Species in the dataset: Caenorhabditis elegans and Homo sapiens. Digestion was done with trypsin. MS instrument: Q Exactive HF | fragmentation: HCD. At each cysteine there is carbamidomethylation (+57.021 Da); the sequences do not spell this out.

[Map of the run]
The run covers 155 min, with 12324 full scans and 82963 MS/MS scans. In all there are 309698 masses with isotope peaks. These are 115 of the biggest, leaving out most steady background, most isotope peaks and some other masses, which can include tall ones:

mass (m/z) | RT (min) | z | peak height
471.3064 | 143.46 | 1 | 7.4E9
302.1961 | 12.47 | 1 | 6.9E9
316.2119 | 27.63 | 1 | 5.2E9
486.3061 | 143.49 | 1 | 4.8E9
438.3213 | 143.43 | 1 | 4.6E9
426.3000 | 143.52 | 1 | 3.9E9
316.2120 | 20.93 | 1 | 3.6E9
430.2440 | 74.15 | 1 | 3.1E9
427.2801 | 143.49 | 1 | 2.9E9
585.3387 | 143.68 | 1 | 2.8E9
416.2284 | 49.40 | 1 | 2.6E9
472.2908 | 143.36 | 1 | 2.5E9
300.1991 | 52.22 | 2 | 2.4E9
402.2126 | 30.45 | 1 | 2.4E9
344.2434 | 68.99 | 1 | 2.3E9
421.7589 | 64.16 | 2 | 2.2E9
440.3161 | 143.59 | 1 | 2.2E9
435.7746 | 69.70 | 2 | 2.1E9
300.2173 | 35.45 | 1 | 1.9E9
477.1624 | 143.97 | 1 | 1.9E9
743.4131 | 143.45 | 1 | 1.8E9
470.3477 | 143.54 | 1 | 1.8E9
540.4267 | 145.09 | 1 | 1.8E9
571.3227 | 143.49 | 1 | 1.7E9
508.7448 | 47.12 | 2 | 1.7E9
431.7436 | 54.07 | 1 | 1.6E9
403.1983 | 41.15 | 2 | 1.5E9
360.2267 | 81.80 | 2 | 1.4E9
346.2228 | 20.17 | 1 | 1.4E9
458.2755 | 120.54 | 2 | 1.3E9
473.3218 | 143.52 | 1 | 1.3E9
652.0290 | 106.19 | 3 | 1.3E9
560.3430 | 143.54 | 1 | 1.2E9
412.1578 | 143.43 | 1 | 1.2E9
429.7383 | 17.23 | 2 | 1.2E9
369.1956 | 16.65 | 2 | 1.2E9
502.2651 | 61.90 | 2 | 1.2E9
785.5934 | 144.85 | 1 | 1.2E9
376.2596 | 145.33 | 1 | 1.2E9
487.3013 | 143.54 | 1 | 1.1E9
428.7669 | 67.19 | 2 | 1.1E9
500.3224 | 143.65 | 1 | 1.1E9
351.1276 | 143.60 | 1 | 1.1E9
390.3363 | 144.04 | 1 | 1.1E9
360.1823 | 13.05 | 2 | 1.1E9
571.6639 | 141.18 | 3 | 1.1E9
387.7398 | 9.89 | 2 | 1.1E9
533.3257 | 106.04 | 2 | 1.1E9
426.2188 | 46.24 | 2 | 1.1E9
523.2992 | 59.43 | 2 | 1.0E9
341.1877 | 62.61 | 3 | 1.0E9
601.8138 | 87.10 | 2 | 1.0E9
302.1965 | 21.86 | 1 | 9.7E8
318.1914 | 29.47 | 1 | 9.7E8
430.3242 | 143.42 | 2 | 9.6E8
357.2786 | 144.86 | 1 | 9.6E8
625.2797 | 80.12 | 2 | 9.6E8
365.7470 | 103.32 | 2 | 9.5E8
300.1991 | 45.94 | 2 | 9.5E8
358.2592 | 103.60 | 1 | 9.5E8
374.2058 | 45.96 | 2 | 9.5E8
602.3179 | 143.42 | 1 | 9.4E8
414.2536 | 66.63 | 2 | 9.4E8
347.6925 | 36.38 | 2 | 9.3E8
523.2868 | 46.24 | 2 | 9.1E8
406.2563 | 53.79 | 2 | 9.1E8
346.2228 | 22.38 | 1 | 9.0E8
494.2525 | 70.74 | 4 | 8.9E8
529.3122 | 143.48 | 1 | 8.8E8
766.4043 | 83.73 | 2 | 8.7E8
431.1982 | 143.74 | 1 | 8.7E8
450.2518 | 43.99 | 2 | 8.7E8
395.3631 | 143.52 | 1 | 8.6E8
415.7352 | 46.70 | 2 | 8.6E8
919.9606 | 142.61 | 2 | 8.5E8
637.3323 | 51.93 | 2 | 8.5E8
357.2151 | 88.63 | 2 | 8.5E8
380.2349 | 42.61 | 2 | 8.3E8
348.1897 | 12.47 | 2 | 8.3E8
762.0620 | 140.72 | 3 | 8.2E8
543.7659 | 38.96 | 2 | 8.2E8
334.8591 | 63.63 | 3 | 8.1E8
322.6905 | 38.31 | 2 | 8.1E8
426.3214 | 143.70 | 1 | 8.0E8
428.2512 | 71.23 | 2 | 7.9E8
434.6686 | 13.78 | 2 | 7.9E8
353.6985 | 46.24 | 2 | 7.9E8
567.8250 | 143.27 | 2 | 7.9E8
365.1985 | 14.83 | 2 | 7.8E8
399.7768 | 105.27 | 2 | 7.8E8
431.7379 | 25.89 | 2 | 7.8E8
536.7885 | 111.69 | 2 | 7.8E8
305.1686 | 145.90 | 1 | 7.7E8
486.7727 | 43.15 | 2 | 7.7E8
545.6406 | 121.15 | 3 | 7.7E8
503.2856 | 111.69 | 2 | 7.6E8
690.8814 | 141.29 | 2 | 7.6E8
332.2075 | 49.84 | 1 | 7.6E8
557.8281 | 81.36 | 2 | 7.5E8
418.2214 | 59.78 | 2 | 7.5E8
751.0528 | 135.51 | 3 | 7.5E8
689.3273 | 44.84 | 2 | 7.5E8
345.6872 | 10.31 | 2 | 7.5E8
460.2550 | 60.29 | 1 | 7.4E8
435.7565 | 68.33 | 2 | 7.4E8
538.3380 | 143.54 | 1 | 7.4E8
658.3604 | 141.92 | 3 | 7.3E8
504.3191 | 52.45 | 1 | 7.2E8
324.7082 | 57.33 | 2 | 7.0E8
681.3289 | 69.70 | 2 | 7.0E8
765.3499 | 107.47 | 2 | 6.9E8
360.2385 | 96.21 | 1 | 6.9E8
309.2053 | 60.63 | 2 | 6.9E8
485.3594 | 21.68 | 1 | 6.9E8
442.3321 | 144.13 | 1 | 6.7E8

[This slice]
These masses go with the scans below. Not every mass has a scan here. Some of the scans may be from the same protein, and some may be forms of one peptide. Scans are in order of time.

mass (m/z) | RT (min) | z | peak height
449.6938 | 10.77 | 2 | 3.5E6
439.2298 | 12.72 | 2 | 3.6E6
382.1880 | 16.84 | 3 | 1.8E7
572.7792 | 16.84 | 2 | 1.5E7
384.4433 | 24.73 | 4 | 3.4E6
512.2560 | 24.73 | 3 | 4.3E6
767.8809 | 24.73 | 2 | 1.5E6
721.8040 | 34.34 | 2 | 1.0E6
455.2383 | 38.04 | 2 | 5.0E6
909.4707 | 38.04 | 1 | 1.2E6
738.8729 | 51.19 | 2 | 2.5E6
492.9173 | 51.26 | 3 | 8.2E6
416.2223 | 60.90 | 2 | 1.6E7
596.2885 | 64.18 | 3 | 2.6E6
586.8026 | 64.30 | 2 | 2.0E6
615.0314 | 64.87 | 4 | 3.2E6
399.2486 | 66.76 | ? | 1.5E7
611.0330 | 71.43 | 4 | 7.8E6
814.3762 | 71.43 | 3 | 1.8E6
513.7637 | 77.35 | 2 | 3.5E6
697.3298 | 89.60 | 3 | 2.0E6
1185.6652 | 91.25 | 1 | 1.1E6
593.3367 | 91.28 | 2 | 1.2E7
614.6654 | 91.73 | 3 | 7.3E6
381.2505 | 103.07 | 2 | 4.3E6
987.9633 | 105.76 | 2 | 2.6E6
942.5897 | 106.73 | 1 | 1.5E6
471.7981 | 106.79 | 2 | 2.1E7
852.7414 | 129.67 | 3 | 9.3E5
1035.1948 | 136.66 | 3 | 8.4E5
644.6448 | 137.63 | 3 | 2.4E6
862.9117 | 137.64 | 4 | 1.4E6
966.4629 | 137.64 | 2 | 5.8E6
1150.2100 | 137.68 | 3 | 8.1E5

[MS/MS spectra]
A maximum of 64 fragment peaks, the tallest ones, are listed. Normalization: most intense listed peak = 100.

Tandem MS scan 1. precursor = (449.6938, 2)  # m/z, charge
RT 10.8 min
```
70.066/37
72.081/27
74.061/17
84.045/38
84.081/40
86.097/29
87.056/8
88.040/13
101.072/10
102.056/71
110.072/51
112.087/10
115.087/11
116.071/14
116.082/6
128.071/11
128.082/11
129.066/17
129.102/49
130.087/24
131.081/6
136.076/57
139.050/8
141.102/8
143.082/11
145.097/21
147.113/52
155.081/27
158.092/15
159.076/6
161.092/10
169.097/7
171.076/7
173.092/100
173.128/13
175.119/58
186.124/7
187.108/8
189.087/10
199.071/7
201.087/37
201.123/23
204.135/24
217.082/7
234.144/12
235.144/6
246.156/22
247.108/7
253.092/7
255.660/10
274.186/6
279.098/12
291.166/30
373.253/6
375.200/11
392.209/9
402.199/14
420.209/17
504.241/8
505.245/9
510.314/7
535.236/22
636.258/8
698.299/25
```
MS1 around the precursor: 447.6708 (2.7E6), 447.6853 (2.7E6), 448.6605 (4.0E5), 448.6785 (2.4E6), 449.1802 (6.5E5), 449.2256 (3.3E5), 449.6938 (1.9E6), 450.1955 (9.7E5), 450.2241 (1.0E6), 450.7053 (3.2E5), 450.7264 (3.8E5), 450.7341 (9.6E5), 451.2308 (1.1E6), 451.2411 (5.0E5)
Sequences that fit:
- AEYDESGK, 99%
From: Actin-related protein 4 (swsn-6, Q9N4N4)
Peak annotations:
- 147.113: y1 +K
- 204.135: y2 +G
- 291.166: y3 +S
- 420.209: y4 +E
- 535.236: y5 +D
- 698.299: y6 +Y
- 201.087: b2 +AE
- 129.102: y1-H2O
- 130.087: y1-NH3
- 186.124: y2-H2O
- 187.108: y2-NH3
- 402.199: y4-H2O
- 173.092: a2
- 84.045: immonium E-H2O
- 84.081: immonium K-NH3
- 88.040: immonium D
- 102.056: immonium E
- 136.076: immonium Y

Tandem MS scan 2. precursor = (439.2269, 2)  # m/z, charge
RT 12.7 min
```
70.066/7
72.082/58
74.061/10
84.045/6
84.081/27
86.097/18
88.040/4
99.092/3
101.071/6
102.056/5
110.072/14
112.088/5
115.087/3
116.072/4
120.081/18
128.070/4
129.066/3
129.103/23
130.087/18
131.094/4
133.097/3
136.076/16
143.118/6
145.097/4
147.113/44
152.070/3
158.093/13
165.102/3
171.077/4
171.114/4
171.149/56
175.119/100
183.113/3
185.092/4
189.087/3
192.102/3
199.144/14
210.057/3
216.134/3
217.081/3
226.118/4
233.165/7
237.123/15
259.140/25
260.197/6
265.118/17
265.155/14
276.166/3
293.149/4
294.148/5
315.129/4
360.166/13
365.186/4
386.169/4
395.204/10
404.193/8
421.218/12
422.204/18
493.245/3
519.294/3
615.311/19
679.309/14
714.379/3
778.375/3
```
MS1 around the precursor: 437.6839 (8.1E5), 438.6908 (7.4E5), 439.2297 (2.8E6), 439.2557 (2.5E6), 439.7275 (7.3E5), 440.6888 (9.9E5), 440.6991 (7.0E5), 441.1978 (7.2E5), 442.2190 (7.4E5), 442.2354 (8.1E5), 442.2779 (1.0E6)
Sequences that fit:
- VVADQAM[Oxidation]K, 99%
From: Nicotinic receptor-associated protein 4 (nra-4, H2KYE0)
Peak annotations:
- 147.113: y1 +K
- 294.148: y2 +M[Oxidation]
- 365.186: y3 +A
- 493.245: y4 +Q
- 679.309: y6 +AD
- 778.375: y7 +V
- 199.144: b2 +VV
- 129.103: y1-H2O
- 130.087: y1-NH3
- 615.311: y6-CH4SO
- 714.379: y7-CH4SO
- 171.149: a2
- 315.129: internal ADQ
- 386.169: internal ADQA
- 72.082: immonium V
- 84.045: immonium Q-NH3
- 84.081: immonium K-NH3
- 88.040: immonium D
- 101.071: immonium Q

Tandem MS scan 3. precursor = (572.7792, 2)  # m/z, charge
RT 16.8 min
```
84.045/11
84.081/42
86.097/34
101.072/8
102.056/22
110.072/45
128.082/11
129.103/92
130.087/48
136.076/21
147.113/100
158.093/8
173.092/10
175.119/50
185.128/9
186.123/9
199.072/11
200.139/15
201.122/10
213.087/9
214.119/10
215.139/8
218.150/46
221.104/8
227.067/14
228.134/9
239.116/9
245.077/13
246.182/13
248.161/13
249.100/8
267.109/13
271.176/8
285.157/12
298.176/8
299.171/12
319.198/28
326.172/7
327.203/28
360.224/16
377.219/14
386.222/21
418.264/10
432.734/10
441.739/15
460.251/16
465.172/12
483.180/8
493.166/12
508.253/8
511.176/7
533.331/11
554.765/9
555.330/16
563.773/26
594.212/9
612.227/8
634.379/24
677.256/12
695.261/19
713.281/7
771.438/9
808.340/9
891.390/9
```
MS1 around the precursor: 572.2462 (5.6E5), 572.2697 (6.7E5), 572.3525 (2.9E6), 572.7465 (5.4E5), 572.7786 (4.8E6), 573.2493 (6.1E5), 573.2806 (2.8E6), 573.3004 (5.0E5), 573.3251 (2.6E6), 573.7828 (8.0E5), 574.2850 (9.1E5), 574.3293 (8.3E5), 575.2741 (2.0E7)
Sequences that fit:
- EDEHTTITAK, 99%
From: Nicotinic receptor-associated protein 4 (nra-4, H2KYE0)
Peak annotations:
- 147.113: y1 +K
- 218.150: y2 +A
- 319.198: y3 +T
- 533.331: y5 +TI
- 634.379: y6 +T
- 771.438: y7 +H
- 386.222: y7++
- 508.253: y9++ +DE
- 245.077: b2 +ED
- 511.176: b4 +EH
- 612.227: b5 +T
- 713.281: b6 +T
- 129.103: y1-H2O
- 130.087: y1-NH3
- 200.139: y2-H2O
- 201.122: y2-NH3
- 377.219: y7-H2O++
- 441.739: y8-H2O++
- 227.067: b2-H2O
- 493.166: b4-H2O
- 594.212: b5-H2O
- 695.261: b6-H2O
- 102.056: a1
- 563.773: parent-H2O++
- 173.092: internal TA
- 215.139: internal TI
- 221.104: internal HT-H2O
- 239.116: internal HT
- 249.100: internal EH-H2O
- 267.109: internal EH
- 84.045: immonium E-H2O
- 84.081: immonium K-NH3
- 86.097: immonium L/I
- 110.072: immonium H

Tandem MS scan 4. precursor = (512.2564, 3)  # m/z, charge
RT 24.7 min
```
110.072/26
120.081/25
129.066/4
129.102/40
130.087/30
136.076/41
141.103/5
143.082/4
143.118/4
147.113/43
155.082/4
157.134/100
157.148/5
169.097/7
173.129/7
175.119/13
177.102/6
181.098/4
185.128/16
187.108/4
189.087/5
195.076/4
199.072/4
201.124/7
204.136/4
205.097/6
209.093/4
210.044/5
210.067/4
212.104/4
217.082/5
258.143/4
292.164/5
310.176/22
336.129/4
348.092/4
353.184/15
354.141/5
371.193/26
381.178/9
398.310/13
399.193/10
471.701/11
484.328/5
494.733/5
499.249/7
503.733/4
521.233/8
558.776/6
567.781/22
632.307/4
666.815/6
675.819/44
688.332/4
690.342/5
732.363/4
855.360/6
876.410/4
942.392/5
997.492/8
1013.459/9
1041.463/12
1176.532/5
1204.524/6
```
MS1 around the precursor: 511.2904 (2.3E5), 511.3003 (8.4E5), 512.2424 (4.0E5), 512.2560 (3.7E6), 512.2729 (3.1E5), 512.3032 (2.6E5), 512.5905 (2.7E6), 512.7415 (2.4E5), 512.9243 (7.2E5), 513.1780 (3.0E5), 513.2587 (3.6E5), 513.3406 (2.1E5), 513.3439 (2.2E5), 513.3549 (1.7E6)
Sequences that fit:
- AISEHTERDSVYK, 99%
From: DNA replication licensing factor mcm-6 (mcm-6, P34647)
Peak annotations:
- 147.113: y1 +K
- 310.176: y2 +Y
- 997.492: y8
- 499.249: y8++
- 567.781: y9++ +H
- 632.307: y10++ +E
- 675.819: y11++ +S
- 732.363: y12++ +I
- 185.128: b2 +AI
- 129.102: y1-H2O
- 130.087: y1-NH3
- 292.164: y2-H2O
- 558.776: y9-H2O++
- 666.815: y11-H2O++
- 157.134: a2
- 169.097: internal SV-H2O
- 173.129: internal IS-CO
- 187.108: internal SV
- 189.087: internal SE-CO
- 199.072: internal SE-H2O
- 201.124: internal IS
- 217.082: internal SE
- 336.129: internal SEH-H2O
- 354.141: internal SEH
- 110.072: immonium H
- 136.076: immonium Y

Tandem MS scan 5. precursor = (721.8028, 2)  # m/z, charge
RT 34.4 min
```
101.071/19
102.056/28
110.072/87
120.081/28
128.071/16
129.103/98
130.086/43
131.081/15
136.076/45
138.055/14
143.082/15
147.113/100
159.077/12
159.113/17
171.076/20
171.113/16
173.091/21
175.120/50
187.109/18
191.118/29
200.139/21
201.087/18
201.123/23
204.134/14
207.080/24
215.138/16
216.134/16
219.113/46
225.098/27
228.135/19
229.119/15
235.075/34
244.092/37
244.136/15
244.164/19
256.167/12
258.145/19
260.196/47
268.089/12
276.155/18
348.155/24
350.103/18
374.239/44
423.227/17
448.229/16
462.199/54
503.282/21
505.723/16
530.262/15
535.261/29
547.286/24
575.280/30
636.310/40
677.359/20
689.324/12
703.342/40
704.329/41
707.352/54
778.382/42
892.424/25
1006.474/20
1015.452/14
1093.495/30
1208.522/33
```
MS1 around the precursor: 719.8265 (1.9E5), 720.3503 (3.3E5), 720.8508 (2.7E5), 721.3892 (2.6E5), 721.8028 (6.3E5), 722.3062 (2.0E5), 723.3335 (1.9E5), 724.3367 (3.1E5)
Sequences that fit:
- M[Oxidation]SDSNNAATSSWR, 99%
From: DNA replication licensing factor mcm-6 (mcm-6, P34647)
Peak annotations:
- 175.120: y1 +R
- 448.229: y3 +SW
- 535.261: y4 +S
- 636.310: y5 +T
- 707.352: y6 +A
- 778.382: y7 +A
- 892.424: y8 +N
- 1006.474: y9 +N
- 1093.495: y10 +S
- 1208.522: y11 +D
- 235.075: b2 +M[Oxidation]S
- 350.103: b3 +D
- 689.324: y6-H2O
- 171.076: b2-CH4SO
- 207.080: a2
- 462.199: internal TSSW

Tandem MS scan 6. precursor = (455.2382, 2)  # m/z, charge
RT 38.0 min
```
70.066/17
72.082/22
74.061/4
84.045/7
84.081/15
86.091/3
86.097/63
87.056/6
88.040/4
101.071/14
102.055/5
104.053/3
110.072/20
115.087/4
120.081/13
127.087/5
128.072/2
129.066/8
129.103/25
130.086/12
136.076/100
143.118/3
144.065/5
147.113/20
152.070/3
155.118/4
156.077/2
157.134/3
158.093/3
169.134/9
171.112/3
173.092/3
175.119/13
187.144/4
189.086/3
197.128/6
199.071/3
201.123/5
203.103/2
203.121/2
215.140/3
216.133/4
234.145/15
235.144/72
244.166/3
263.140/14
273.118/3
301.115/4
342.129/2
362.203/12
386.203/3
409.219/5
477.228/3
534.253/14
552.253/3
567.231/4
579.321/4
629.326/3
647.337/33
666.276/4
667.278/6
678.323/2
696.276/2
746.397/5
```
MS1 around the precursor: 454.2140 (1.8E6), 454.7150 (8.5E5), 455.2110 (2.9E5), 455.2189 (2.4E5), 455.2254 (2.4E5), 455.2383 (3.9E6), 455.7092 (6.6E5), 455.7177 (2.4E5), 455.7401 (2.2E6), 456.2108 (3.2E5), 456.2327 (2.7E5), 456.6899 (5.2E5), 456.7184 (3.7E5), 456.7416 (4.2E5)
Sequences that fit:
- YVAVDQSK, 99%
From: RES domain-containing protein (CELE_F53G2.13, A0A3P6MY63)
Peak annotations:
- 147.113: y1 +K
- 234.145: y2 +S
- 362.203: y3 +Q
- 477.228: y4 +D
- 647.337: y6 +AV
- 746.397: y7 +V
- 263.140: b2 +YV
- 129.103: y1-H2O
- 130.086: y1-NH3
- 216.133: y2-H2O
- 629.326: y6-H2O
- 235.144: a2
- 143.118: internal VA-CO
- 171.112: internal VA
- 72.082: immonium V
- 84.045: immonium Q-NH3
- 84.081: immonium K-NH3
- 88.040: immonium D
- 101.071: immonium Q
- 136.076: immonium Y

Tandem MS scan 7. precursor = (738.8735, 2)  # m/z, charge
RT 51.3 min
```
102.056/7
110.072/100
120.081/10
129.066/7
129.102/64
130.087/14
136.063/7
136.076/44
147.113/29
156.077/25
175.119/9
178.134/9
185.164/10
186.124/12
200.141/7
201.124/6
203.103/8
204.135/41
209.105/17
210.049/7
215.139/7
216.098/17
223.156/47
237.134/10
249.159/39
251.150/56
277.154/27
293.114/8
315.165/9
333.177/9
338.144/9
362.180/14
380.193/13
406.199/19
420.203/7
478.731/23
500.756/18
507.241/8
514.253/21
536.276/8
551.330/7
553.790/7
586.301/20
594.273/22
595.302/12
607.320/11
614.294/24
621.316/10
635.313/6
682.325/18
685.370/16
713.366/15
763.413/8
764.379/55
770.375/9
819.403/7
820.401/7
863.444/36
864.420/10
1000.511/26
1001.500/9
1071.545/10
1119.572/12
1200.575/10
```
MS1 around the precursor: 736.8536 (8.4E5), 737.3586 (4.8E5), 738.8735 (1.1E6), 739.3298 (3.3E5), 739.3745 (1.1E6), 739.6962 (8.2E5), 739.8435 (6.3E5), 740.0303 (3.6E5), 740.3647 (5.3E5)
Sequences that fit:
- IYEAHVGISSSEGK, 99%
From: 1,4-alpha-glucan branching enzyme (CELE_T04A8.7, Q22137)
Peak annotations:
- 147.113: y1 +K
- 204.135: y2 +G
- 333.177: y3 +E
- 507.241: y5 +SS
- 594.273: y6 +S
- 764.379: y8 +GI
- 863.444: y9 +V
- 1000.511: y10 +H
- 500.756: y10++
- 1071.545: y11 +A
- 536.276: y11++
- 1200.575: y12 +E
- 682.325: y13++ +Y
- 277.154: b2 +IY
- 406.199: b3 +E
- 614.294: b5 +AH
- 713.366: b6 +V
- 770.375: b7 +G
- 129.102: y1-H2O
- 130.087: y1-NH3
- 186.124: y2-H2O
- 315.165: y3-H2O
- 249.159: a2
- 586.301: a5
- 685.370: a6
- 201.124: internal IS
- 209.105: internal AH
- 237.134: internal HV
- 293.114: internal YE
- 338.144: internal EAH
- 102.056: immonium E
- 110.072: immonium H
- 136.076: immonium Y

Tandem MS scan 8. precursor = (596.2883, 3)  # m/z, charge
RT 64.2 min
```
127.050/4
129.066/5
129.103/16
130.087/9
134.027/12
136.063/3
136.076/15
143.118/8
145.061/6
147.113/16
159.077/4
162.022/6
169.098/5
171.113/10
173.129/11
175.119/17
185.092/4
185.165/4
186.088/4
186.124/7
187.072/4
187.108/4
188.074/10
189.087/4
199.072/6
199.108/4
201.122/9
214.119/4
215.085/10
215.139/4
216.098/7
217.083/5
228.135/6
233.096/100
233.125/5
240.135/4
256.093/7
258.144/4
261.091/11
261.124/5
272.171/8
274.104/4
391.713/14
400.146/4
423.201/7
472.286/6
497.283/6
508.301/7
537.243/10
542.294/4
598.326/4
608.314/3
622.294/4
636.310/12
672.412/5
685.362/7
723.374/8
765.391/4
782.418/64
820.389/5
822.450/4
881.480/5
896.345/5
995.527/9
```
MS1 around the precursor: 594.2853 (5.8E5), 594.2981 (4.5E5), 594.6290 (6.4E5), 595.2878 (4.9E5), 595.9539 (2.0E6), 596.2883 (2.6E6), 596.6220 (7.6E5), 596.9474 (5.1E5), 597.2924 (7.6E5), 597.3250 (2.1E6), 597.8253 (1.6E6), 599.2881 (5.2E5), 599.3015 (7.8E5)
Sequences that fit:
- CVGSEGSLN[Deamidated]VPSTHNVK selected as M+1, 80%
- CVGSEGSLNVPSTHNVK selected as M+2, 10%
From: Nicotinic receptor-associated protein 4 (nra-4, H2KYE0)
Peak annotations, taking the likeliest candidate:
- 147.113: y1 +K
- 497.283: y4 +HNV
- 598.326: y5 +T
- 685.362: y6 +S
- 782.418: y7 +P
- 391.713: y7++
- 881.480: y8 +V
- 129.103: y1-H2O
- 130.087: y1-NH3
- 765.391: y7-NH3
- 240.135: internal GSL-H2O
- 256.093: internal GSE-H2O
- 258.144: internal GSL
- 274.104: internal GSE
- 423.201: internal PSTH
- 537.243: internal PSTHN
- 636.310: internal PSTHNV

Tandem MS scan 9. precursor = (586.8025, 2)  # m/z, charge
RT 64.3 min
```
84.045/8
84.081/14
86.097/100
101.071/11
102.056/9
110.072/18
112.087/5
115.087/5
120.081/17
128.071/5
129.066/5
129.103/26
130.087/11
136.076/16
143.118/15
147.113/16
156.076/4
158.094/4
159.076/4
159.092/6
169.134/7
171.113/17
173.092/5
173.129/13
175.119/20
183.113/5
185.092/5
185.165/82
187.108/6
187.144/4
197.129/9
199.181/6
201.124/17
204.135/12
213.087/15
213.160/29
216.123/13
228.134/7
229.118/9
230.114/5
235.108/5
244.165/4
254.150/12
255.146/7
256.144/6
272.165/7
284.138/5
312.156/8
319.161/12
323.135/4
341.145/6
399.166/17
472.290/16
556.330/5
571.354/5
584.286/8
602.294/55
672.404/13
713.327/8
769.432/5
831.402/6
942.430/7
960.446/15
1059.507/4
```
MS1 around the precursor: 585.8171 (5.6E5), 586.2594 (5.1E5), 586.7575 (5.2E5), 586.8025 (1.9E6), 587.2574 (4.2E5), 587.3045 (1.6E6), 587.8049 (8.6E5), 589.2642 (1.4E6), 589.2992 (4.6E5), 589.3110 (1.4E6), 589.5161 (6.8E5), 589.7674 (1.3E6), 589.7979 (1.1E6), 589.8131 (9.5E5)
Sequences that fit:
- IVETQPWDGK, 99%
From: protein disulfide-isomerase (CELE_Y49E10.4, Q9XTU8)
Peak annotations:
- 147.113: y1 +K
- 204.135: y2 +G
- 319.161: y3 +D
- 602.294: y5 +PW
- 831.402: y7 +TQ
- 960.446: y8 +E
- 1059.507: y9 +V
- 213.160: b2 +IV
- 129.103: y1-H2O
- 130.087: y1-NH3
- 187.108: y2-NH3
- 584.286: y5-H2O
- 713.327: y6-NH3
- 942.430: y8-H2O
- 185.165: a2
- 201.124: internal VE-CO
- 229.118: internal VE
- 230.114: internal TQ
- 256.144: internal PW-CO
- 284.138: internal PW
- 399.166: internal PWD
- 84.045: immonium E-H2O
- 84.081: immonium K-NH3
- 86.097: immonium L/I
- 101.071: immonium Q
- 102.056: immonium E
- 159.092: immonium W

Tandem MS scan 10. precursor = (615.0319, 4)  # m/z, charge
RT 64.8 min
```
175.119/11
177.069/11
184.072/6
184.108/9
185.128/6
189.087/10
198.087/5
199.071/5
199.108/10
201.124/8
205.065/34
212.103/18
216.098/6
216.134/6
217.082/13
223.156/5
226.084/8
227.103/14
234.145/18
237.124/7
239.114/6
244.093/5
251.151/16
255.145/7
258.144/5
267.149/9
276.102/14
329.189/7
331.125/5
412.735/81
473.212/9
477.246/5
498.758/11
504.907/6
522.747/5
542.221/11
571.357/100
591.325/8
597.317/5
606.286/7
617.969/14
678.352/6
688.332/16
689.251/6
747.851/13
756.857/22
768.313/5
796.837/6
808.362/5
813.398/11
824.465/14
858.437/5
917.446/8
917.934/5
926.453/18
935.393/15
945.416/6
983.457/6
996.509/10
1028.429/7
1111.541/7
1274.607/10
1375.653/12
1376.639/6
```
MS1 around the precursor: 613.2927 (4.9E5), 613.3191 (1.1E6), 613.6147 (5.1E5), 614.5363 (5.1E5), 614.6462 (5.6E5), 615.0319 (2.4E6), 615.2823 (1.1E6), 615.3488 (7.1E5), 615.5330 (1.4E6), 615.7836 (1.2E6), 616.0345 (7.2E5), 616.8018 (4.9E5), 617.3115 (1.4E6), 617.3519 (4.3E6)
Sequences that fit:
- M[Oxidation]GASENPELHTYDGDYRGTISK, 99%
From: Probable NADH dehydrogenase [ubiquinone] 1 beta subcomplex subunit 2, mitochondrial (ndub-2, Q20412)
Peak annotations:
- 234.145: y2 +SK
- 824.465: y7
- 412.735: y7++
- 996.509: y9 +GD
- 498.758: y9++
- 1111.541: y10 +D
- 1274.607: y11 +Y
- 1375.653: y12 +T
- 688.332: y12++
- 756.857: y13++ +H
- 504.907: y13+++
- 813.398: y14++ +L
- 926.453: y16++ +PE
- 617.969: y16+++
- 983.457: y17++ +N
- 205.065: b2 +M[Oxidation]G
- 276.102: b3 +A
- 945.416: b9
- 216.134: y2-H2O
- 747.851: y13-H2O++
- 917.446: y16-H2O++
- 917.934: y16-NH3++
- 212.103: b3-CH4SO
- 542.221: b6-CH4SO
- 768.313: b8-CH4SO
- 177.069: a2
- 189.087: internal SE-CO
- 198.087: internal GAS-H2O
- 199.071: internal SE-H2O
- 199.108: internal PE-CO
- 201.124: internal IS
- 216.098: internal GAS
- 217.082: internal SE
- 223.156: internal LH-CO
- 226.084: internal EN-H2O
- 227.103: internal PE
- 239.114: internal HT
- 244.093: internal EN
- 251.151: internal LH
- 331.125: internal SEN
- 477.246: internal PELH

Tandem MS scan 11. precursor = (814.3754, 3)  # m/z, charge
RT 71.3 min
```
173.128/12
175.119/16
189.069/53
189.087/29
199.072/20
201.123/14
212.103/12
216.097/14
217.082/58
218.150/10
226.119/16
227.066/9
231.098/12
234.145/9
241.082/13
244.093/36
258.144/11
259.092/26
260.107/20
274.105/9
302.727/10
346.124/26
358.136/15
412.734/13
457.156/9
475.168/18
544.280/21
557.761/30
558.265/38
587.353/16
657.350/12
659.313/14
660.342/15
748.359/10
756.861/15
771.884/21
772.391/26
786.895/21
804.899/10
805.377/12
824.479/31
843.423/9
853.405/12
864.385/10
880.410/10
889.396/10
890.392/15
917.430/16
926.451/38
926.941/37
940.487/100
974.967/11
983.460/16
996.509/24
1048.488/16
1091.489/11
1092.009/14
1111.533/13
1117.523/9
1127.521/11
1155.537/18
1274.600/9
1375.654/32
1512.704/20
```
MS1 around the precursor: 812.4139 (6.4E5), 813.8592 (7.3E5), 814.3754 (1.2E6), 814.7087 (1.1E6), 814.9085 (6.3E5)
Relative to scan 10, this peptide measures about 15.99 Da lighter. The peaks in common include that scan's y7++, y9, y10, y11, y12, y13++, y16++ and y17++. Moved by the same mass: scan 10's b2 to 189.069, b3 to 260.107.
Sequences that fit:
- MGASENPELHTYDGDYRGTISK, 99%
From: Probable NADH dehydrogenase [ubiquinone] 1 beta subcomplex subunit 2, mitochondrial (ndub-2, Q20412)
Peak annotations:
- 234.145: y2 +SK
- 412.734: y7++
- 996.509: y9 +GD
- 1111.533: y10 +D
- 1274.600: y11 +Y
- 1375.654: y12 +T
- 1512.704: y13 +H
- 756.861: y13++
- 926.451: y16++ +PEL
- 983.460: y17++ +N
- 1091.489: y19++ +SE
- 1155.537: y21++ +GA
- 189.069: b2 +MG
- 260.107: b3 +A
- 804.899: y14-NH3++
- 917.430: y16-H2O++
- 974.967: y17-NH3++
- 216.097: internal GAS

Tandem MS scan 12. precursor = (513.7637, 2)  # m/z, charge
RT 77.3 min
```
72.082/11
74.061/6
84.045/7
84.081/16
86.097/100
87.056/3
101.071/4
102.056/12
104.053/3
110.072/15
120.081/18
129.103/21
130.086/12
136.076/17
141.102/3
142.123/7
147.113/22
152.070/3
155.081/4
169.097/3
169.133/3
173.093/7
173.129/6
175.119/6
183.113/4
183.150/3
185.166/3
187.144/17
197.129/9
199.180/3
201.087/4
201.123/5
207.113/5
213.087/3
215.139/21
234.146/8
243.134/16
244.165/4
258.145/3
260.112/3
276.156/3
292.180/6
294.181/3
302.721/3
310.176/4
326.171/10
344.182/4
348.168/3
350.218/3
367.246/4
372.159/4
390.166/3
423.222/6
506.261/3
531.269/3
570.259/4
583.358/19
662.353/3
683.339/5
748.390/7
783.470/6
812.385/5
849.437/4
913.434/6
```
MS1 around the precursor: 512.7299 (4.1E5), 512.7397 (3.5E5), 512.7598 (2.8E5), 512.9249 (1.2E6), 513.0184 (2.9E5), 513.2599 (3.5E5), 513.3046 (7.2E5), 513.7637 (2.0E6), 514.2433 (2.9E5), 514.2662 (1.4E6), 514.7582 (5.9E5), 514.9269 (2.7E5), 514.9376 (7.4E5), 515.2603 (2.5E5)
Sequences that fit:
- LTEIM[Oxidation]FEK, 99%
From: Actin-related protein 4 (swsn-6, Q9N4N4)
Peak annotations:
- 147.113: y1 +K
- 276.156: y2 +E
- 423.222: y3 +F
- 570.259: y4 +M[Oxidation]
- 683.339: y5 +I
- 812.385: y6 +E
- 913.434: y7 +T
- 215.139: b2 +LT
- 344.182: b3 +E
- 129.103: y1-H2O
- 130.086: y1-NH3
- 258.145: y2-H2O
- 506.261: y4-CH4SO
- 748.390: y6-CH4SO
- 849.437: y7-CH4SO
- 197.129: b2-H2O
- 326.171: b3-H2O
- 187.144: a2
- 243.134: internal EI
- 372.159: internal EIM[Oxidation]-H2O
- 390.166: internal EIM[Oxidation]
- 74.061: immonium T
- 84.045: immonium E-H2O
- 84.081: immonium K-NH3
- 86.097: immonium L/I
- 102.056: immonium E
- 104.053: immonium M
- 120.081: immonium F

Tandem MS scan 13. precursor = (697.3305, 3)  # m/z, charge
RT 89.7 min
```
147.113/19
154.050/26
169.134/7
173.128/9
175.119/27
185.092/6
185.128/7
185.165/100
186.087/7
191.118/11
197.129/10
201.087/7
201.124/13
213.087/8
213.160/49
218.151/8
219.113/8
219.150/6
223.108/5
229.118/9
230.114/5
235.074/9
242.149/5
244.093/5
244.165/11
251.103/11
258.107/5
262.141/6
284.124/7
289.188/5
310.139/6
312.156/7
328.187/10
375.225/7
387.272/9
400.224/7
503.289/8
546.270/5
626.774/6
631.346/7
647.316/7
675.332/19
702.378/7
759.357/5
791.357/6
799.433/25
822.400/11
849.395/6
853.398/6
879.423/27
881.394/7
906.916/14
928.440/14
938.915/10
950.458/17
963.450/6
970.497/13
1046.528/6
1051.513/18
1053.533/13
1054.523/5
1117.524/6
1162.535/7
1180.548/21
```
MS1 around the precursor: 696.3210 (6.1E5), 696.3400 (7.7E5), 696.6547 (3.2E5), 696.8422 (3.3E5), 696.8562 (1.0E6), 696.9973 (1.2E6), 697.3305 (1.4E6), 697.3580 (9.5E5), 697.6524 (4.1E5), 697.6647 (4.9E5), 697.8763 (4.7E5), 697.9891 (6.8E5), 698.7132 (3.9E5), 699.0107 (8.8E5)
Sequences that fit:
- VLDYQESHM[Oxidation]GNPAEDLVR selected as M+1, 98%
From: CHK kinase-like domain-containing protein (egc-3, O61882)
Peak annotations:
- 175.119: y1 +R
- 387.272: y3 +LV
- 631.346: y5 +ED
- 702.378: y6 +A
- 799.433: y7 +P
- 400.224: y7++
- 970.497: y9 +GN
- 1117.524: y10 +M[Oxidation]
- 881.394: y15++
- 938.915: y16++ +D
- 213.160: b2 +VL
- 328.187: b3 +D
- 1053.533: y10-CH4SO
- 791.357: y14-NH3++
- 849.395: y15-CH4SO++
- 906.916: y16-CH4SO++
- 185.165: a2

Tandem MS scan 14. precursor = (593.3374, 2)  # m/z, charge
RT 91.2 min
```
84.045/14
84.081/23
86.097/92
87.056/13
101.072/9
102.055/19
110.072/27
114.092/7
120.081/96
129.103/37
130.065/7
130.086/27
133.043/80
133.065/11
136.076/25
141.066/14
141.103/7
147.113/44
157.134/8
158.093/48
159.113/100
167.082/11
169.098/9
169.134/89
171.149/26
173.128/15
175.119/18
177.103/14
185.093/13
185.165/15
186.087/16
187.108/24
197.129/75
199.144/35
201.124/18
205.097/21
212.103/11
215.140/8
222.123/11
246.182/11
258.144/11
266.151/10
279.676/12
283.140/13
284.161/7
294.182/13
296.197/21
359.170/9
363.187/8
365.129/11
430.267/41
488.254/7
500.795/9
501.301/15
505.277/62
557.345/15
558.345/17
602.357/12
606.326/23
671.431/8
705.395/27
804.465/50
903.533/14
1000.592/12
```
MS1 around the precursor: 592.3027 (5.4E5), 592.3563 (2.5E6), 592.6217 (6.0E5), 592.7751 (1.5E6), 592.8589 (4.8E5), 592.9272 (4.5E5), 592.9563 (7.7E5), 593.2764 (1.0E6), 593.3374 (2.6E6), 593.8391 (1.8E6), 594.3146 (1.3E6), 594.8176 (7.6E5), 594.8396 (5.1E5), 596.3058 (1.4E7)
Sequences that fit:
- NAPVVVTPNFK, 99%
From: Nicotinic receptor-associated protein 4 (nra-4, H2KYE0)
Peak annotations:
- 147.113: y1 +K
- 294.182: y2 +F
- 505.277: y4 +PN
- 606.326: y5 +T
- 705.395: y6 +V
- 804.465: y7 +V
- 903.533: y8 +V
- 1000.592: y9 +P
- 500.795: y9++
- 186.087: b2 +NA
- 283.140: b3 +P
- 129.103: y1-H2O
- 130.086: y1-NH3
- 488.254: y4-NH3
- 87.056: a1
- 158.093: a2
- 296.197: internal PVV
- 359.170: internal PNF
- 84.081: immonium K-NH3
- 120.081: immonium F

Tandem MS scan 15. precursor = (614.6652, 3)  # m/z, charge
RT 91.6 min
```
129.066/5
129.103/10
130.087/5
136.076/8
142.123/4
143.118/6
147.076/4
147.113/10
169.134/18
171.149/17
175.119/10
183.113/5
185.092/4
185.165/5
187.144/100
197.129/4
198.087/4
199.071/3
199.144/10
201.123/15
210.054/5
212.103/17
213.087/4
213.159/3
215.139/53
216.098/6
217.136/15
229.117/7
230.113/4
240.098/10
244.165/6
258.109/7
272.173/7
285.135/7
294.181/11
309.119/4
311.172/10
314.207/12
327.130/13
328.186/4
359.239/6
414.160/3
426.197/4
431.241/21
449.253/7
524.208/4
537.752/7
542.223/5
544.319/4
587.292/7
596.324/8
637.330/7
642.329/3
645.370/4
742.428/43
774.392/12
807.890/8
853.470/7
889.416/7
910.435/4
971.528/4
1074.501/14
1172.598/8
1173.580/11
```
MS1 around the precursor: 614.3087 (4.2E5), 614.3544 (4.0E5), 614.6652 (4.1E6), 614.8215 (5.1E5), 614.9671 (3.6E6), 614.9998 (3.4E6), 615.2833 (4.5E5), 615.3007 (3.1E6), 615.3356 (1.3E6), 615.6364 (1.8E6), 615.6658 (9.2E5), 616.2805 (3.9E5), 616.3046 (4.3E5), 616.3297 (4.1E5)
Sequences that fit:
- TLVVEQSNTQPTIHFK, 99%
From: Nicotinic receptor-associated protein 4 (nra-4, H2KYE0)
Peak annotations:
- 147.113: y1 +K
- 294.181: y2 +F
- 431.241: y3 +H
- 544.319: y4 +I
- 645.370: y5 +T
- 742.428: y6 +P
- 971.528: y8 +TQ
- 1172.598: y10 +SN
- 215.139: b2 +TL
- 314.207: b3 +V
- 129.103: y1-H2O
- 130.087: y1-NH3
- 642.329: y11-NH3++
- 197.129: b2-H2O
- 187.144: a2
- 171.149: internal VV-CO
- 185.165: internal LV-CO
- 198.087: internal QS-H2O
- 199.144: internal VV
- 201.123: internal VE-CO
- 212.103: internal TQ-H2O
- 213.159: internal LV
- 216.098: internal QS
- 229.117: internal VE
- 230.113: internal TQ
- 240.098: internal EQ-H2O
- 258.109: internal EQ
- 285.135: internal HF
- 328.186: internal VVE
- 449.253: internal PTIH

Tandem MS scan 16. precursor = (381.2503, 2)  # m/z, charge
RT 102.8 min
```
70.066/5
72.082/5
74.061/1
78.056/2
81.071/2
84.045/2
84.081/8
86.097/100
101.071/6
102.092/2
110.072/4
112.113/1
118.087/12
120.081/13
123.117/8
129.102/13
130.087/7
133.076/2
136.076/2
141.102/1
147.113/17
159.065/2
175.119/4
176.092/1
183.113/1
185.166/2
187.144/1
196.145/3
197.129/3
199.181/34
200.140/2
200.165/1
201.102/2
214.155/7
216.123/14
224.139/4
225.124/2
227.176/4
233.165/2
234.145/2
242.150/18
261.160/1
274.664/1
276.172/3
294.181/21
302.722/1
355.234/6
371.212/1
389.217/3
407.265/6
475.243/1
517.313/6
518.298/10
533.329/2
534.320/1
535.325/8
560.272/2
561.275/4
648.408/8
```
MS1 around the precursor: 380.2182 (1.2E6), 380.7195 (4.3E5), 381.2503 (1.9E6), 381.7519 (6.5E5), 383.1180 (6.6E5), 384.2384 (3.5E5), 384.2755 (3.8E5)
Sequences that fit:
- ILAGFIK, 30%
- LIALGFK, 15%
From: DUF4238 domain-containing protein (CELE_F13H8.6, Q19436), if the peptide is right
Peak annotations, taking the likeliest candidate:
- 147.113: y1 +K
- 407.265: y3 +FI
- 535.325: y5 +AG
- 648.408: y6 +L
- 227.176: b2 +IL
- 355.234: b4 +AG
- 129.102: y1-H2O
- 130.087: y1-NH3
- 518.298: y5-NH3
- 199.181: a2
- 233.165: internal FI-CO
- 242.150: internal LAG
- 261.160: internal FI
- 389.217: internal LAGF
- 84.081: immonium K-NH3
- 86.097: immonium L/I
- 120.081: immonium F

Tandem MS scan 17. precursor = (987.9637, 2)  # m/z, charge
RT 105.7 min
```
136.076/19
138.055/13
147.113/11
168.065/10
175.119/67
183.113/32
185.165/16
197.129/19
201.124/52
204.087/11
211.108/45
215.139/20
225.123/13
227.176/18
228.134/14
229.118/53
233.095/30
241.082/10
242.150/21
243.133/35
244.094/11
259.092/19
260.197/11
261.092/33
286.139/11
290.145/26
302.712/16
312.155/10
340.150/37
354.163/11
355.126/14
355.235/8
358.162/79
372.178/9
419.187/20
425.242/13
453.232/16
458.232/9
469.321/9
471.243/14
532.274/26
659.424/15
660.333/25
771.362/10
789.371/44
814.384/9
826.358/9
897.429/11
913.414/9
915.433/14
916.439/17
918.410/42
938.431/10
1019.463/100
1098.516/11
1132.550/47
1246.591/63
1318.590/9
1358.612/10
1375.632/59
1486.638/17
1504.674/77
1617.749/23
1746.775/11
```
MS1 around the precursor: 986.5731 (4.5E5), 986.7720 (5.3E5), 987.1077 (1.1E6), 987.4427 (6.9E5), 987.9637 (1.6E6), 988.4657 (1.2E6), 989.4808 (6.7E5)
Sequences that fit:
- EVEIEENLTEEQLEDR, 99%
From: Putative rRNA methyltransferase (CELE_H06I04.3, Q9N5N9)
Peak annotations:
- 175.119: y1 +R
- 290.145: y2 +D
- 419.187: y3 +E
- 532.274: y4 +L
- 660.333: y5 +Q
- 789.371: y6 +E
- 918.410: y7 +E
- 1019.463: y8 +T
- 1132.550: y9 +L
- 1246.591: y10 +N
- 1375.632: y11 +E
- 1504.674: y12 +E
- 1617.749: y13 +I
- 1746.775: y14 +E
- 229.118: b2 +EV
- 358.162: b3 +E
- 471.243: b4 +I
- 771.362: y6-H2O
- 1358.612: y11-NH3
- 211.108: b2-H2O
- 340.150: b3-H2O
- 453.232: b4-H2O
- 826.358: b7-NH3
- 938.431: b8-H2O
- 201.124: a2
- 197.129: internal LT-H2O
- 215.139: internal LT
- 225.123: internal EI-H2O
- 228.134: internal NL
- 241.082: internal EE-H2O
- 242.150: internal QL
- 243.133: internal EI
- 244.094: internal EN
- 259.092: internal EE
- 354.163: internal EIE-H2O
- 372.178: internal EIE

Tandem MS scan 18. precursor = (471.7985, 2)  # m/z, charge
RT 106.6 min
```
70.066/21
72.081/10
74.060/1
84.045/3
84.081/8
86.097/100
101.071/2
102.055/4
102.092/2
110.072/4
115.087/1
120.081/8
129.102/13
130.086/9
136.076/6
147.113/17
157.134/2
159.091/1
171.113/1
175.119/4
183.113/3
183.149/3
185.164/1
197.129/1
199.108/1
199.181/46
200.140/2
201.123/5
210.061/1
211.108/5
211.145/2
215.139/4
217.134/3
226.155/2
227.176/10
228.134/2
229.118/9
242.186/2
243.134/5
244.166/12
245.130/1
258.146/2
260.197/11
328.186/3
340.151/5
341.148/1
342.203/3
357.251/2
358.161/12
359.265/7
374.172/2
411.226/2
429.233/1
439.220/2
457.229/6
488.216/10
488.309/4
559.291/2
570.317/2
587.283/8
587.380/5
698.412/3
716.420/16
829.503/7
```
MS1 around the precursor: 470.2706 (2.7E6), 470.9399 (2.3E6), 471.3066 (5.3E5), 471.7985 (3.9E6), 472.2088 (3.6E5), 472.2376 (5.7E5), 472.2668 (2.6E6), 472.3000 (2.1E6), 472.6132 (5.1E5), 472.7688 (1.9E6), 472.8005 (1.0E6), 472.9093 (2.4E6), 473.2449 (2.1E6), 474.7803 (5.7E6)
Sequences that fit:
- LLEVEVLK, 99%
From: Nicotinic receptor-associated protein 4 (nra-4, H2KYE0)
Peak annotations:
- 147.113: y1 +K
- 260.197: y2 +L
- 359.265: y3 +V
- 488.309: y4 +E
- 587.380: y5 +V
- 716.420: y6 +E
- 829.503: y7 +L
- 227.176: b2 +LL
- 129.102: y1-H2O
- 130.086: y1-NH3
- 242.186: y2-H2O
- 698.412: y6-H2O
- 199.181: a2
- 201.123: internal EV-CO
- 211.108: internal EV-H2O
- 215.139: internal LE-CO
- 229.118: internal EV
- 243.134: internal LE
- 328.186: internal VEV
- 340.151: internal EVE-H2O
- 342.203: internal LEV
- 358.161: internal EVE
- 457.229: internal EVEV
- 72.081: immonium V
- 84.045: immonium E-H2O
- 84.081: immonium K-NH3
- 86.097: immonium L/I
- 102.055: immonium E

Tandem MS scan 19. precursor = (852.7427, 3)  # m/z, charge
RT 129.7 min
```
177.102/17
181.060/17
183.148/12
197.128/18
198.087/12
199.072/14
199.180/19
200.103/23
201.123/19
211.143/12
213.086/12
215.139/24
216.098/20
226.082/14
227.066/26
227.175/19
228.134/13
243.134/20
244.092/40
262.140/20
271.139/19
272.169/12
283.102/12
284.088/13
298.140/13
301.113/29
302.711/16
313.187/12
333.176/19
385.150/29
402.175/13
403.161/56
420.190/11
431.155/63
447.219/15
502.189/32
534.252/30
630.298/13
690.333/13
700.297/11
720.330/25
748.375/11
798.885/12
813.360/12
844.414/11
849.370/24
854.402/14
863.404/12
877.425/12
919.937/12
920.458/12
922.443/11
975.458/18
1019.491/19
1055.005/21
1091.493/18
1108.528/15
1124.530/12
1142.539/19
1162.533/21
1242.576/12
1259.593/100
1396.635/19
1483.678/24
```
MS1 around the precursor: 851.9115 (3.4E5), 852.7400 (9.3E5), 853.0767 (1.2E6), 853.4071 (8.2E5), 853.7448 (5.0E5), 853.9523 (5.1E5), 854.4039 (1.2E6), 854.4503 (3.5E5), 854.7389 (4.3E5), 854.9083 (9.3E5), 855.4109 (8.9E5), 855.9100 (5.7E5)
Sequences that fit:
- QN[Deamidated]GFAAQIEISHPAEIEWSNADK, 98%
From: Nicotinic receptor-associated protein 4 (nra-4, H2KYE0)
Peak annotations:
- 262.140: y2 +DK
- 333.176: y3 +A
- 447.219: y4 +N
- 534.252: y5 +S
- 720.330: y6 +W
- 849.370: y7 +E
- 1091.493: y9 +EI
- 1162.533: y10 +A
- 1259.593: y11 +P
- 630.298: y11++
- 1396.635: y12 +H
- 1483.678: y13 +S
- 798.885: y14++ +I
- 863.404: y15++ +E
- 919.937: y16++ +I
- 1019.491: y18++ +AQ
- 1055.005: y19++ +A
- 244.092: b2 +QN[Deamidated]
- 301.113: b3 +G
- 1242.576: y11-NH3
- 854.402: y15-H2O++
- 975.458: y17-NH3++
- 226.082: b2-H2O
- 227.066: b2-NH3
- 283.102: b3-H2O
- 284.088: b3-NH3
- 431.155: b4-NH3
- 502.189: b5-NH3
- 700.297: b7-H2O
- 1142.539: b11-H2O
- 216.098: a2
- 200.103: internal AQ
- 201.123: internal IS
- 215.139: internal IE-CO
- 243.134: internal IE
- 271.139: internal AAQ
- 298.140: internal PAE
- 313.187: internal AQI
- 385.150: internal EWS-H2O
- 403.161: internal EWS

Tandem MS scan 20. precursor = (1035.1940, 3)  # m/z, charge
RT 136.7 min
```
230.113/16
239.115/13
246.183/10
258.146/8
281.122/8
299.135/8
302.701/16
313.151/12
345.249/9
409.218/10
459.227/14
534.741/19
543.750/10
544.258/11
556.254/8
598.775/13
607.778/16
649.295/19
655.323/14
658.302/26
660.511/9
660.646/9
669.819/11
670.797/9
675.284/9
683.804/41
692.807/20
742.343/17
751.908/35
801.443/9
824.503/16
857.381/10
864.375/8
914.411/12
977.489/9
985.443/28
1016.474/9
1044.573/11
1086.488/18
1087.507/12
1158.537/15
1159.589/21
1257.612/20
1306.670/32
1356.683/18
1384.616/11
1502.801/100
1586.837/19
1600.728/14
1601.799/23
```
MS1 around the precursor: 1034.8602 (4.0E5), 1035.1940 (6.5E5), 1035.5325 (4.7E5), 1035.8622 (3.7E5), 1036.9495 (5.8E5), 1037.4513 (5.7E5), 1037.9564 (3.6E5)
Sequences that fit:
- THGLM[Oxidation]VDSGATQTSVVPVFDGYAVTHAVVK selected as M+1, 99%
From: Actin-related protein 4 (swsn-6, Q9N4N4)
Peak annotations:
- 246.183: y2 +VK
- 345.249: y3 +V
- 824.503: y8
- 1044.573: y10 +GY
- 1159.589: y11 +D
- 1306.670: y12 +F
- 1502.801: y14 +PV
- 751.908: y14++
- 801.443: y15++ +V
- 239.115: b2 +TH
- 409.218: b4 +GL
- 556.254: b5 +M[Oxidation]
- 655.323: b6 +V
- 857.381: b8 +DS
- 914.411: b9 +G
- 985.443: b10 +A
- 1086.488: b11 +T
- 543.750: b11++
- 607.778: b12++ +Q
- 658.302: b13++ +T
- 534.741: b11-H2O++
- 598.775: b12-H2O++
- 649.295: b13-H2O++
- 1384.616: b14-H2O
- 692.807: b14-H2O++
- 742.343: b15-H2O++
- 230.113: internal TQ
- 459.227: internal PVFD

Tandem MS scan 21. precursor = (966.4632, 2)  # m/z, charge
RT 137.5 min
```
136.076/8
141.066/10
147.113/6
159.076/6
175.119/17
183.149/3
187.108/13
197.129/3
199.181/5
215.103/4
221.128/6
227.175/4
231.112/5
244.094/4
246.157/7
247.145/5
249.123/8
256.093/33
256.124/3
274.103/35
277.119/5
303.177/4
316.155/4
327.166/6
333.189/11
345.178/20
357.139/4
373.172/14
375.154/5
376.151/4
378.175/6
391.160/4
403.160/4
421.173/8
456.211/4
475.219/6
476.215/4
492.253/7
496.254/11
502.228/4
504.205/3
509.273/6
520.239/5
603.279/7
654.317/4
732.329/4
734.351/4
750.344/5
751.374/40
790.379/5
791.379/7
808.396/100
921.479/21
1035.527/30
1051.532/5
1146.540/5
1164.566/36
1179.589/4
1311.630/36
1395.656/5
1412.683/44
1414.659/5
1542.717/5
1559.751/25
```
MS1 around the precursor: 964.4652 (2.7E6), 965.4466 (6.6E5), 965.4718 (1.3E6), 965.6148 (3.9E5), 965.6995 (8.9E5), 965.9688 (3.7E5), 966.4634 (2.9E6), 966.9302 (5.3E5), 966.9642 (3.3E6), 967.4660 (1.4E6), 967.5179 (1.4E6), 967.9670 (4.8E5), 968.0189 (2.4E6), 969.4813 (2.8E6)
Sequences that fit:
- GTDVFTFENIGPGTYSAR, 99%
From: Nicotinic receptor-associated protein 4 (nra-4, H2KYE0)
Peak annotations:
- 175.119: y1 +R
- 246.157: y2 +A
- 333.189: y3 +S
- 496.254: y4 +Y
- 654.317: y6 +GT
- 751.374: y7 +P
- 808.396: y8 +G
- 921.479: y9 +I
- 1035.527: y10 +N
- 1164.566: y11 +E
- 1311.630: y12 +F
- 1412.683: y13 +T
- 1559.751: y14 +F
- 159.076: b2 +GT
- 274.103: b3 +D
- 373.172: b4 +V
- 520.239: b5 +F
- 734.351: y7-NH3
- 790.379: y8-H2O
- 791.379: y8-NH3
- 1395.656: y13-NH3
- 1542.717: y14-NH3
- 141.066: b2-H2O
- 256.093: b3-H2O
- 502.228: b5-H2O
- 603.279: b6-H2O
- 750.344: b7-H2O
- 345.178: a4
- 187.108: internal DV-CO
- 215.103: internal DV
- 221.128: internal FT-CO
- 231.112: internal FT-H2O
- 244.094: internal EN
- 247.145: internal VF
- 249.123: internal FT
- 277.119: internal FE
- 391.160: internal FEN
- 136.076: immonium Y

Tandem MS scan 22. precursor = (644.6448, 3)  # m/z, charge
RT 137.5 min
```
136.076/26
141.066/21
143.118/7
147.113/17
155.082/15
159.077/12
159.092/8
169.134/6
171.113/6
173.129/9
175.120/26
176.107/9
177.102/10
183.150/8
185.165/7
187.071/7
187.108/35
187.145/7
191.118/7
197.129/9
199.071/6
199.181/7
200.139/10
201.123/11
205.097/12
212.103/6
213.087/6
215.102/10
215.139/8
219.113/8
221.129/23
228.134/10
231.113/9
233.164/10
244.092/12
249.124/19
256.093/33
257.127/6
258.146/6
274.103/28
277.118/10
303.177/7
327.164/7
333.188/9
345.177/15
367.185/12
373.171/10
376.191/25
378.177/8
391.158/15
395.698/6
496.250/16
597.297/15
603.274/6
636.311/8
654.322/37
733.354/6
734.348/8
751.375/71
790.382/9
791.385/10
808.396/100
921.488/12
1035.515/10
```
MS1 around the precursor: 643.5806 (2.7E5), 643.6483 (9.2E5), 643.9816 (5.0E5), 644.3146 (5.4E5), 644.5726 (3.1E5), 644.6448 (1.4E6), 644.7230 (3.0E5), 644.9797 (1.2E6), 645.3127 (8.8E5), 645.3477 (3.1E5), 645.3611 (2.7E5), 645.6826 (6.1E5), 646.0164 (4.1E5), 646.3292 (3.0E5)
The same neutral mass as scan 21, in a different charge state and at about the same time. The peaks in common include that scan's y1, y3, y4, y6, y7, y8, y9 and y10.
Sequences that fit:
- GTDVFTFENIGPGTYSAR, 99%
From: Nicotinic receptor-associated protein 4 (nra-4, H2KYE0)
Peak annotations:
- 175.120: y1 +R
- 333.188: y3 +SA
- 496.250: y4 +Y
- 597.297: y5 +T
- 654.322: y6 +G
- 751.375: y7 +P
- 376.191: y7++
- 808.396: y8 +G
- 921.488: y9 +I
- 1035.515: y10 +N
- 159.077: b2 +GT
- 274.103: b3 +D
- 373.171: b4 +V
- 636.311: y6-H2O
- 733.354: y7-H2O
- 734.348: y7-NH3
- 367.185: y7-H2O++
- 790.382: y8-H2O
- 395.698: y8-H2O++
- 141.066: b2-H2O
- 256.093: b3-H2O
- 603.274: b6-H2O
- 345.177: a4
- 143.118: internal IG-CO
- 155.082: internal GP
- 171.113: internal IG
- 187.108: internal DV-CO
- 200.139: internal NI-CO
- 212.103: internal GPG
- 215.102: internal DV
- 221.129: internal FT-CO
- 228.134: internal NI
- 231.113: internal FT-H2O
- 244.092: internal EN
- 249.124: internal FT
- 277.118: internal FE
- 391.158: internal FEN
- 136.076: immonium Y

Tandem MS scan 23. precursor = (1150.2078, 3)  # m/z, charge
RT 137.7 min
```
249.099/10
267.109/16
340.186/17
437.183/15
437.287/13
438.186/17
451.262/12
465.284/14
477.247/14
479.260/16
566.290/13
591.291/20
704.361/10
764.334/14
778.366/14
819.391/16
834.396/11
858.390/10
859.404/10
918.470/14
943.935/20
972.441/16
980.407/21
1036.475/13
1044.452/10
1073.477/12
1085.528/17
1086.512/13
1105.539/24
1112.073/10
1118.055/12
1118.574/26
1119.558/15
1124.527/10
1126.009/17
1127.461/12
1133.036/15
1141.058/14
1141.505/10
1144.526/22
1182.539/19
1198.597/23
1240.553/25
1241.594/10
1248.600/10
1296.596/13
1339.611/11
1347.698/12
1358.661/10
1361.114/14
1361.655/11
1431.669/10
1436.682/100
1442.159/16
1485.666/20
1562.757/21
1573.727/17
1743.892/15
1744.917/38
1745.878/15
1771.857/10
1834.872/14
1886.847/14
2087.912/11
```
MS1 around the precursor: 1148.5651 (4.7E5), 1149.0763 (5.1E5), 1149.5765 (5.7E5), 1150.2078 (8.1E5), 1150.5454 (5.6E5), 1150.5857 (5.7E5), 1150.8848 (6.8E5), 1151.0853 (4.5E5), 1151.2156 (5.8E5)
Sequences that fit:
- IVEHSYENILYSNPSEHPVLFSESSWNDR, 99%
From: Actin-related protein 4 (swsn-6, Q9N4N4)
Peak annotations:
- 764.334: y6
- 980.407: y8 +SE
- 1127.461: y9 +F
- 1240.553: y10 +L
- 1339.611: y11 +V
- 1436.682: y12 +P
- 1573.727: y13 +H
- 1886.847: y16 +PSE
- 943.935: y16++
- 2087.912: y18 +SN
- 1044.452: y18++
- 1126.009: y19++ +Y
- 1182.539: y20++ +L
- 1442.159: y24++
- 1485.666: y25++ +S
- 1036.475: y26+++ +H
- 479.260: b4
- 566.290: b5 +S
- 858.390: b7 +YE
- 972.441: b8 +N
- 1085.528: b9 +I
- 1198.597: b10 +L
- 1361.655: b11 +Y
- 1562.757: b13 +SN
- 438.186: y7-H2O++
- 778.366: y13-H2O++
- 591.291: b10-NH3++
- 1431.669: b12-NH3
- 451.262: a4
- 1144.526: parent-NH3+++
- 249.099: internal EH-H2O
- 267.109: internal EH

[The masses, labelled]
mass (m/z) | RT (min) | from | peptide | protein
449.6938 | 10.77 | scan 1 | AEYDESGK | swsn-6
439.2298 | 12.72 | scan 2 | VVADQAM[Oxidation]K | nra-4
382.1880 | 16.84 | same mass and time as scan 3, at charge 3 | EDEHTTITAK | nra-4
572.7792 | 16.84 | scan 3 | EDEHTTITAK | nra-4
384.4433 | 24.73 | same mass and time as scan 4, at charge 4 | AISEHTERDSVYK | mcm-6
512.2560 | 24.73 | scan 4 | AISEHTERDSVYK | mcm-6
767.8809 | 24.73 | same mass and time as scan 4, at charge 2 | AISEHTERDSVYK | mcm-6
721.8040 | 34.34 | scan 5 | M[Oxidation]SDSNNAATSSWR | mcm-6
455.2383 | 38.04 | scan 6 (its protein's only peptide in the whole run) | YVAVDQSK | RES domain-containing protein (A0A3P6MY63) (rests on one peptide)
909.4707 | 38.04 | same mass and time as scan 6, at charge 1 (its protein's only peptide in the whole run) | YVAVDQSK | RES domain-containing protein (A0A3P6MY63) (rests on one peptide)
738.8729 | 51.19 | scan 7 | IYEAHVGISSSEGK | 1,4-alpha-glucan branching enzyme (Q22137)
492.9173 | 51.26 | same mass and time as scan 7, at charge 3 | IYEAHVGISSSEGK | 1,4-alpha-glucan branching enzyme (Q22137)
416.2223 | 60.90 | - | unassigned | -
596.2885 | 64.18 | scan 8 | CVGSEGSLN[Deamidated]VPSTHNVK selected as M+1 (uncertain) | nra-4
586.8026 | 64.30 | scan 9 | IVETQPWDGK | protein disulfide-isomerase (Q9XTU8)
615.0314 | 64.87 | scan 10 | M[Oxidation]GASENPELHTYDGDYRGTISK | ndub-2
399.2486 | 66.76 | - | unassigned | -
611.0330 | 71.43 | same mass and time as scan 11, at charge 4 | MGASENPELHTYDGDYRGTISK | ndub-2
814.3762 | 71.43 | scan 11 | MGASENPELHTYDGDYRGTISK | ndub-2
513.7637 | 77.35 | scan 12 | LTEIM[Oxidation]FEK | swsn-6
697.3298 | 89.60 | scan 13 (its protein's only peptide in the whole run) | VLDYQESHM[Oxidation]GNPAEDLVR selected as M+1 | egc-3 (rests on one peptide)
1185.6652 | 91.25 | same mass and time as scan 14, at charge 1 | NAPVVVTPNFK | nra-4
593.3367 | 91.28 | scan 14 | NAPVVVTPNFK | nra-4
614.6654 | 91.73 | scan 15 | TLVVEQSNTQPTIHFK | nra-4
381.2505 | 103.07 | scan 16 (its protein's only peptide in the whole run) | ILAGFIK (only a guess) | DUF4238 domain-containing protein (Q19436), if the peptide is right (rests on one peptide)
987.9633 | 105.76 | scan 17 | EVEIEENLTEEQLEDR | Putative rRNA methyltransferase (Q9N5N9)
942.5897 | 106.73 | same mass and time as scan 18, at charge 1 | LLEVEVLK | nra-4
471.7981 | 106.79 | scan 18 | LLEVEVLK | nra-4
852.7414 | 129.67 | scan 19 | QN[Deamidated]GFAAQIEISHPAEIEWSNADK | nra-4
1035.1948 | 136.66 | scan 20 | THGLM[Oxidation]VDSGATQTSVVPVFDGYAVTHAVVK selected as M+1 | swsn-6
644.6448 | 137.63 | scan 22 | GTDVFTFENIGPGTYSAR | nra-4
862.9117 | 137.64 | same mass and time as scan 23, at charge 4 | IVEHSYENILYSNPSEHPVLFSESSWNDR | swsn-6
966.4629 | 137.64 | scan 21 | GTDVFTFENIGPGTYSAR | nra-4
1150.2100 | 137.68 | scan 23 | IVEHSYENILYSNPSEHPVLFSESSWNDR | swsn-6

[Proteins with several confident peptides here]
- Scans 1, 12, 20 and 23: 4 peptides of Actin-related protein 4 (swsn-6, Q9N4N4). These scans cover residues 108-136, 142-149, 171-200 and 421-428 of its 436 residues.
- Scans 2, 3, 8, 14, 15, 18, 19, 21 and 22: 8 peptides of Nicotinic receptor-associated protein 4 (nra-4, H2KYE0). These scans cover residues 182-192, 230-246, 347-356, 446-453, 498-515, 530-568 and 1048-1055 of its 1123 residues.
- Scans 4 and 5: 2 peptides of DNA replication licensing factor mcm-6 (mcm-6, P34647). These scans cover residues 559-571 and 606-618 of its 810 residues.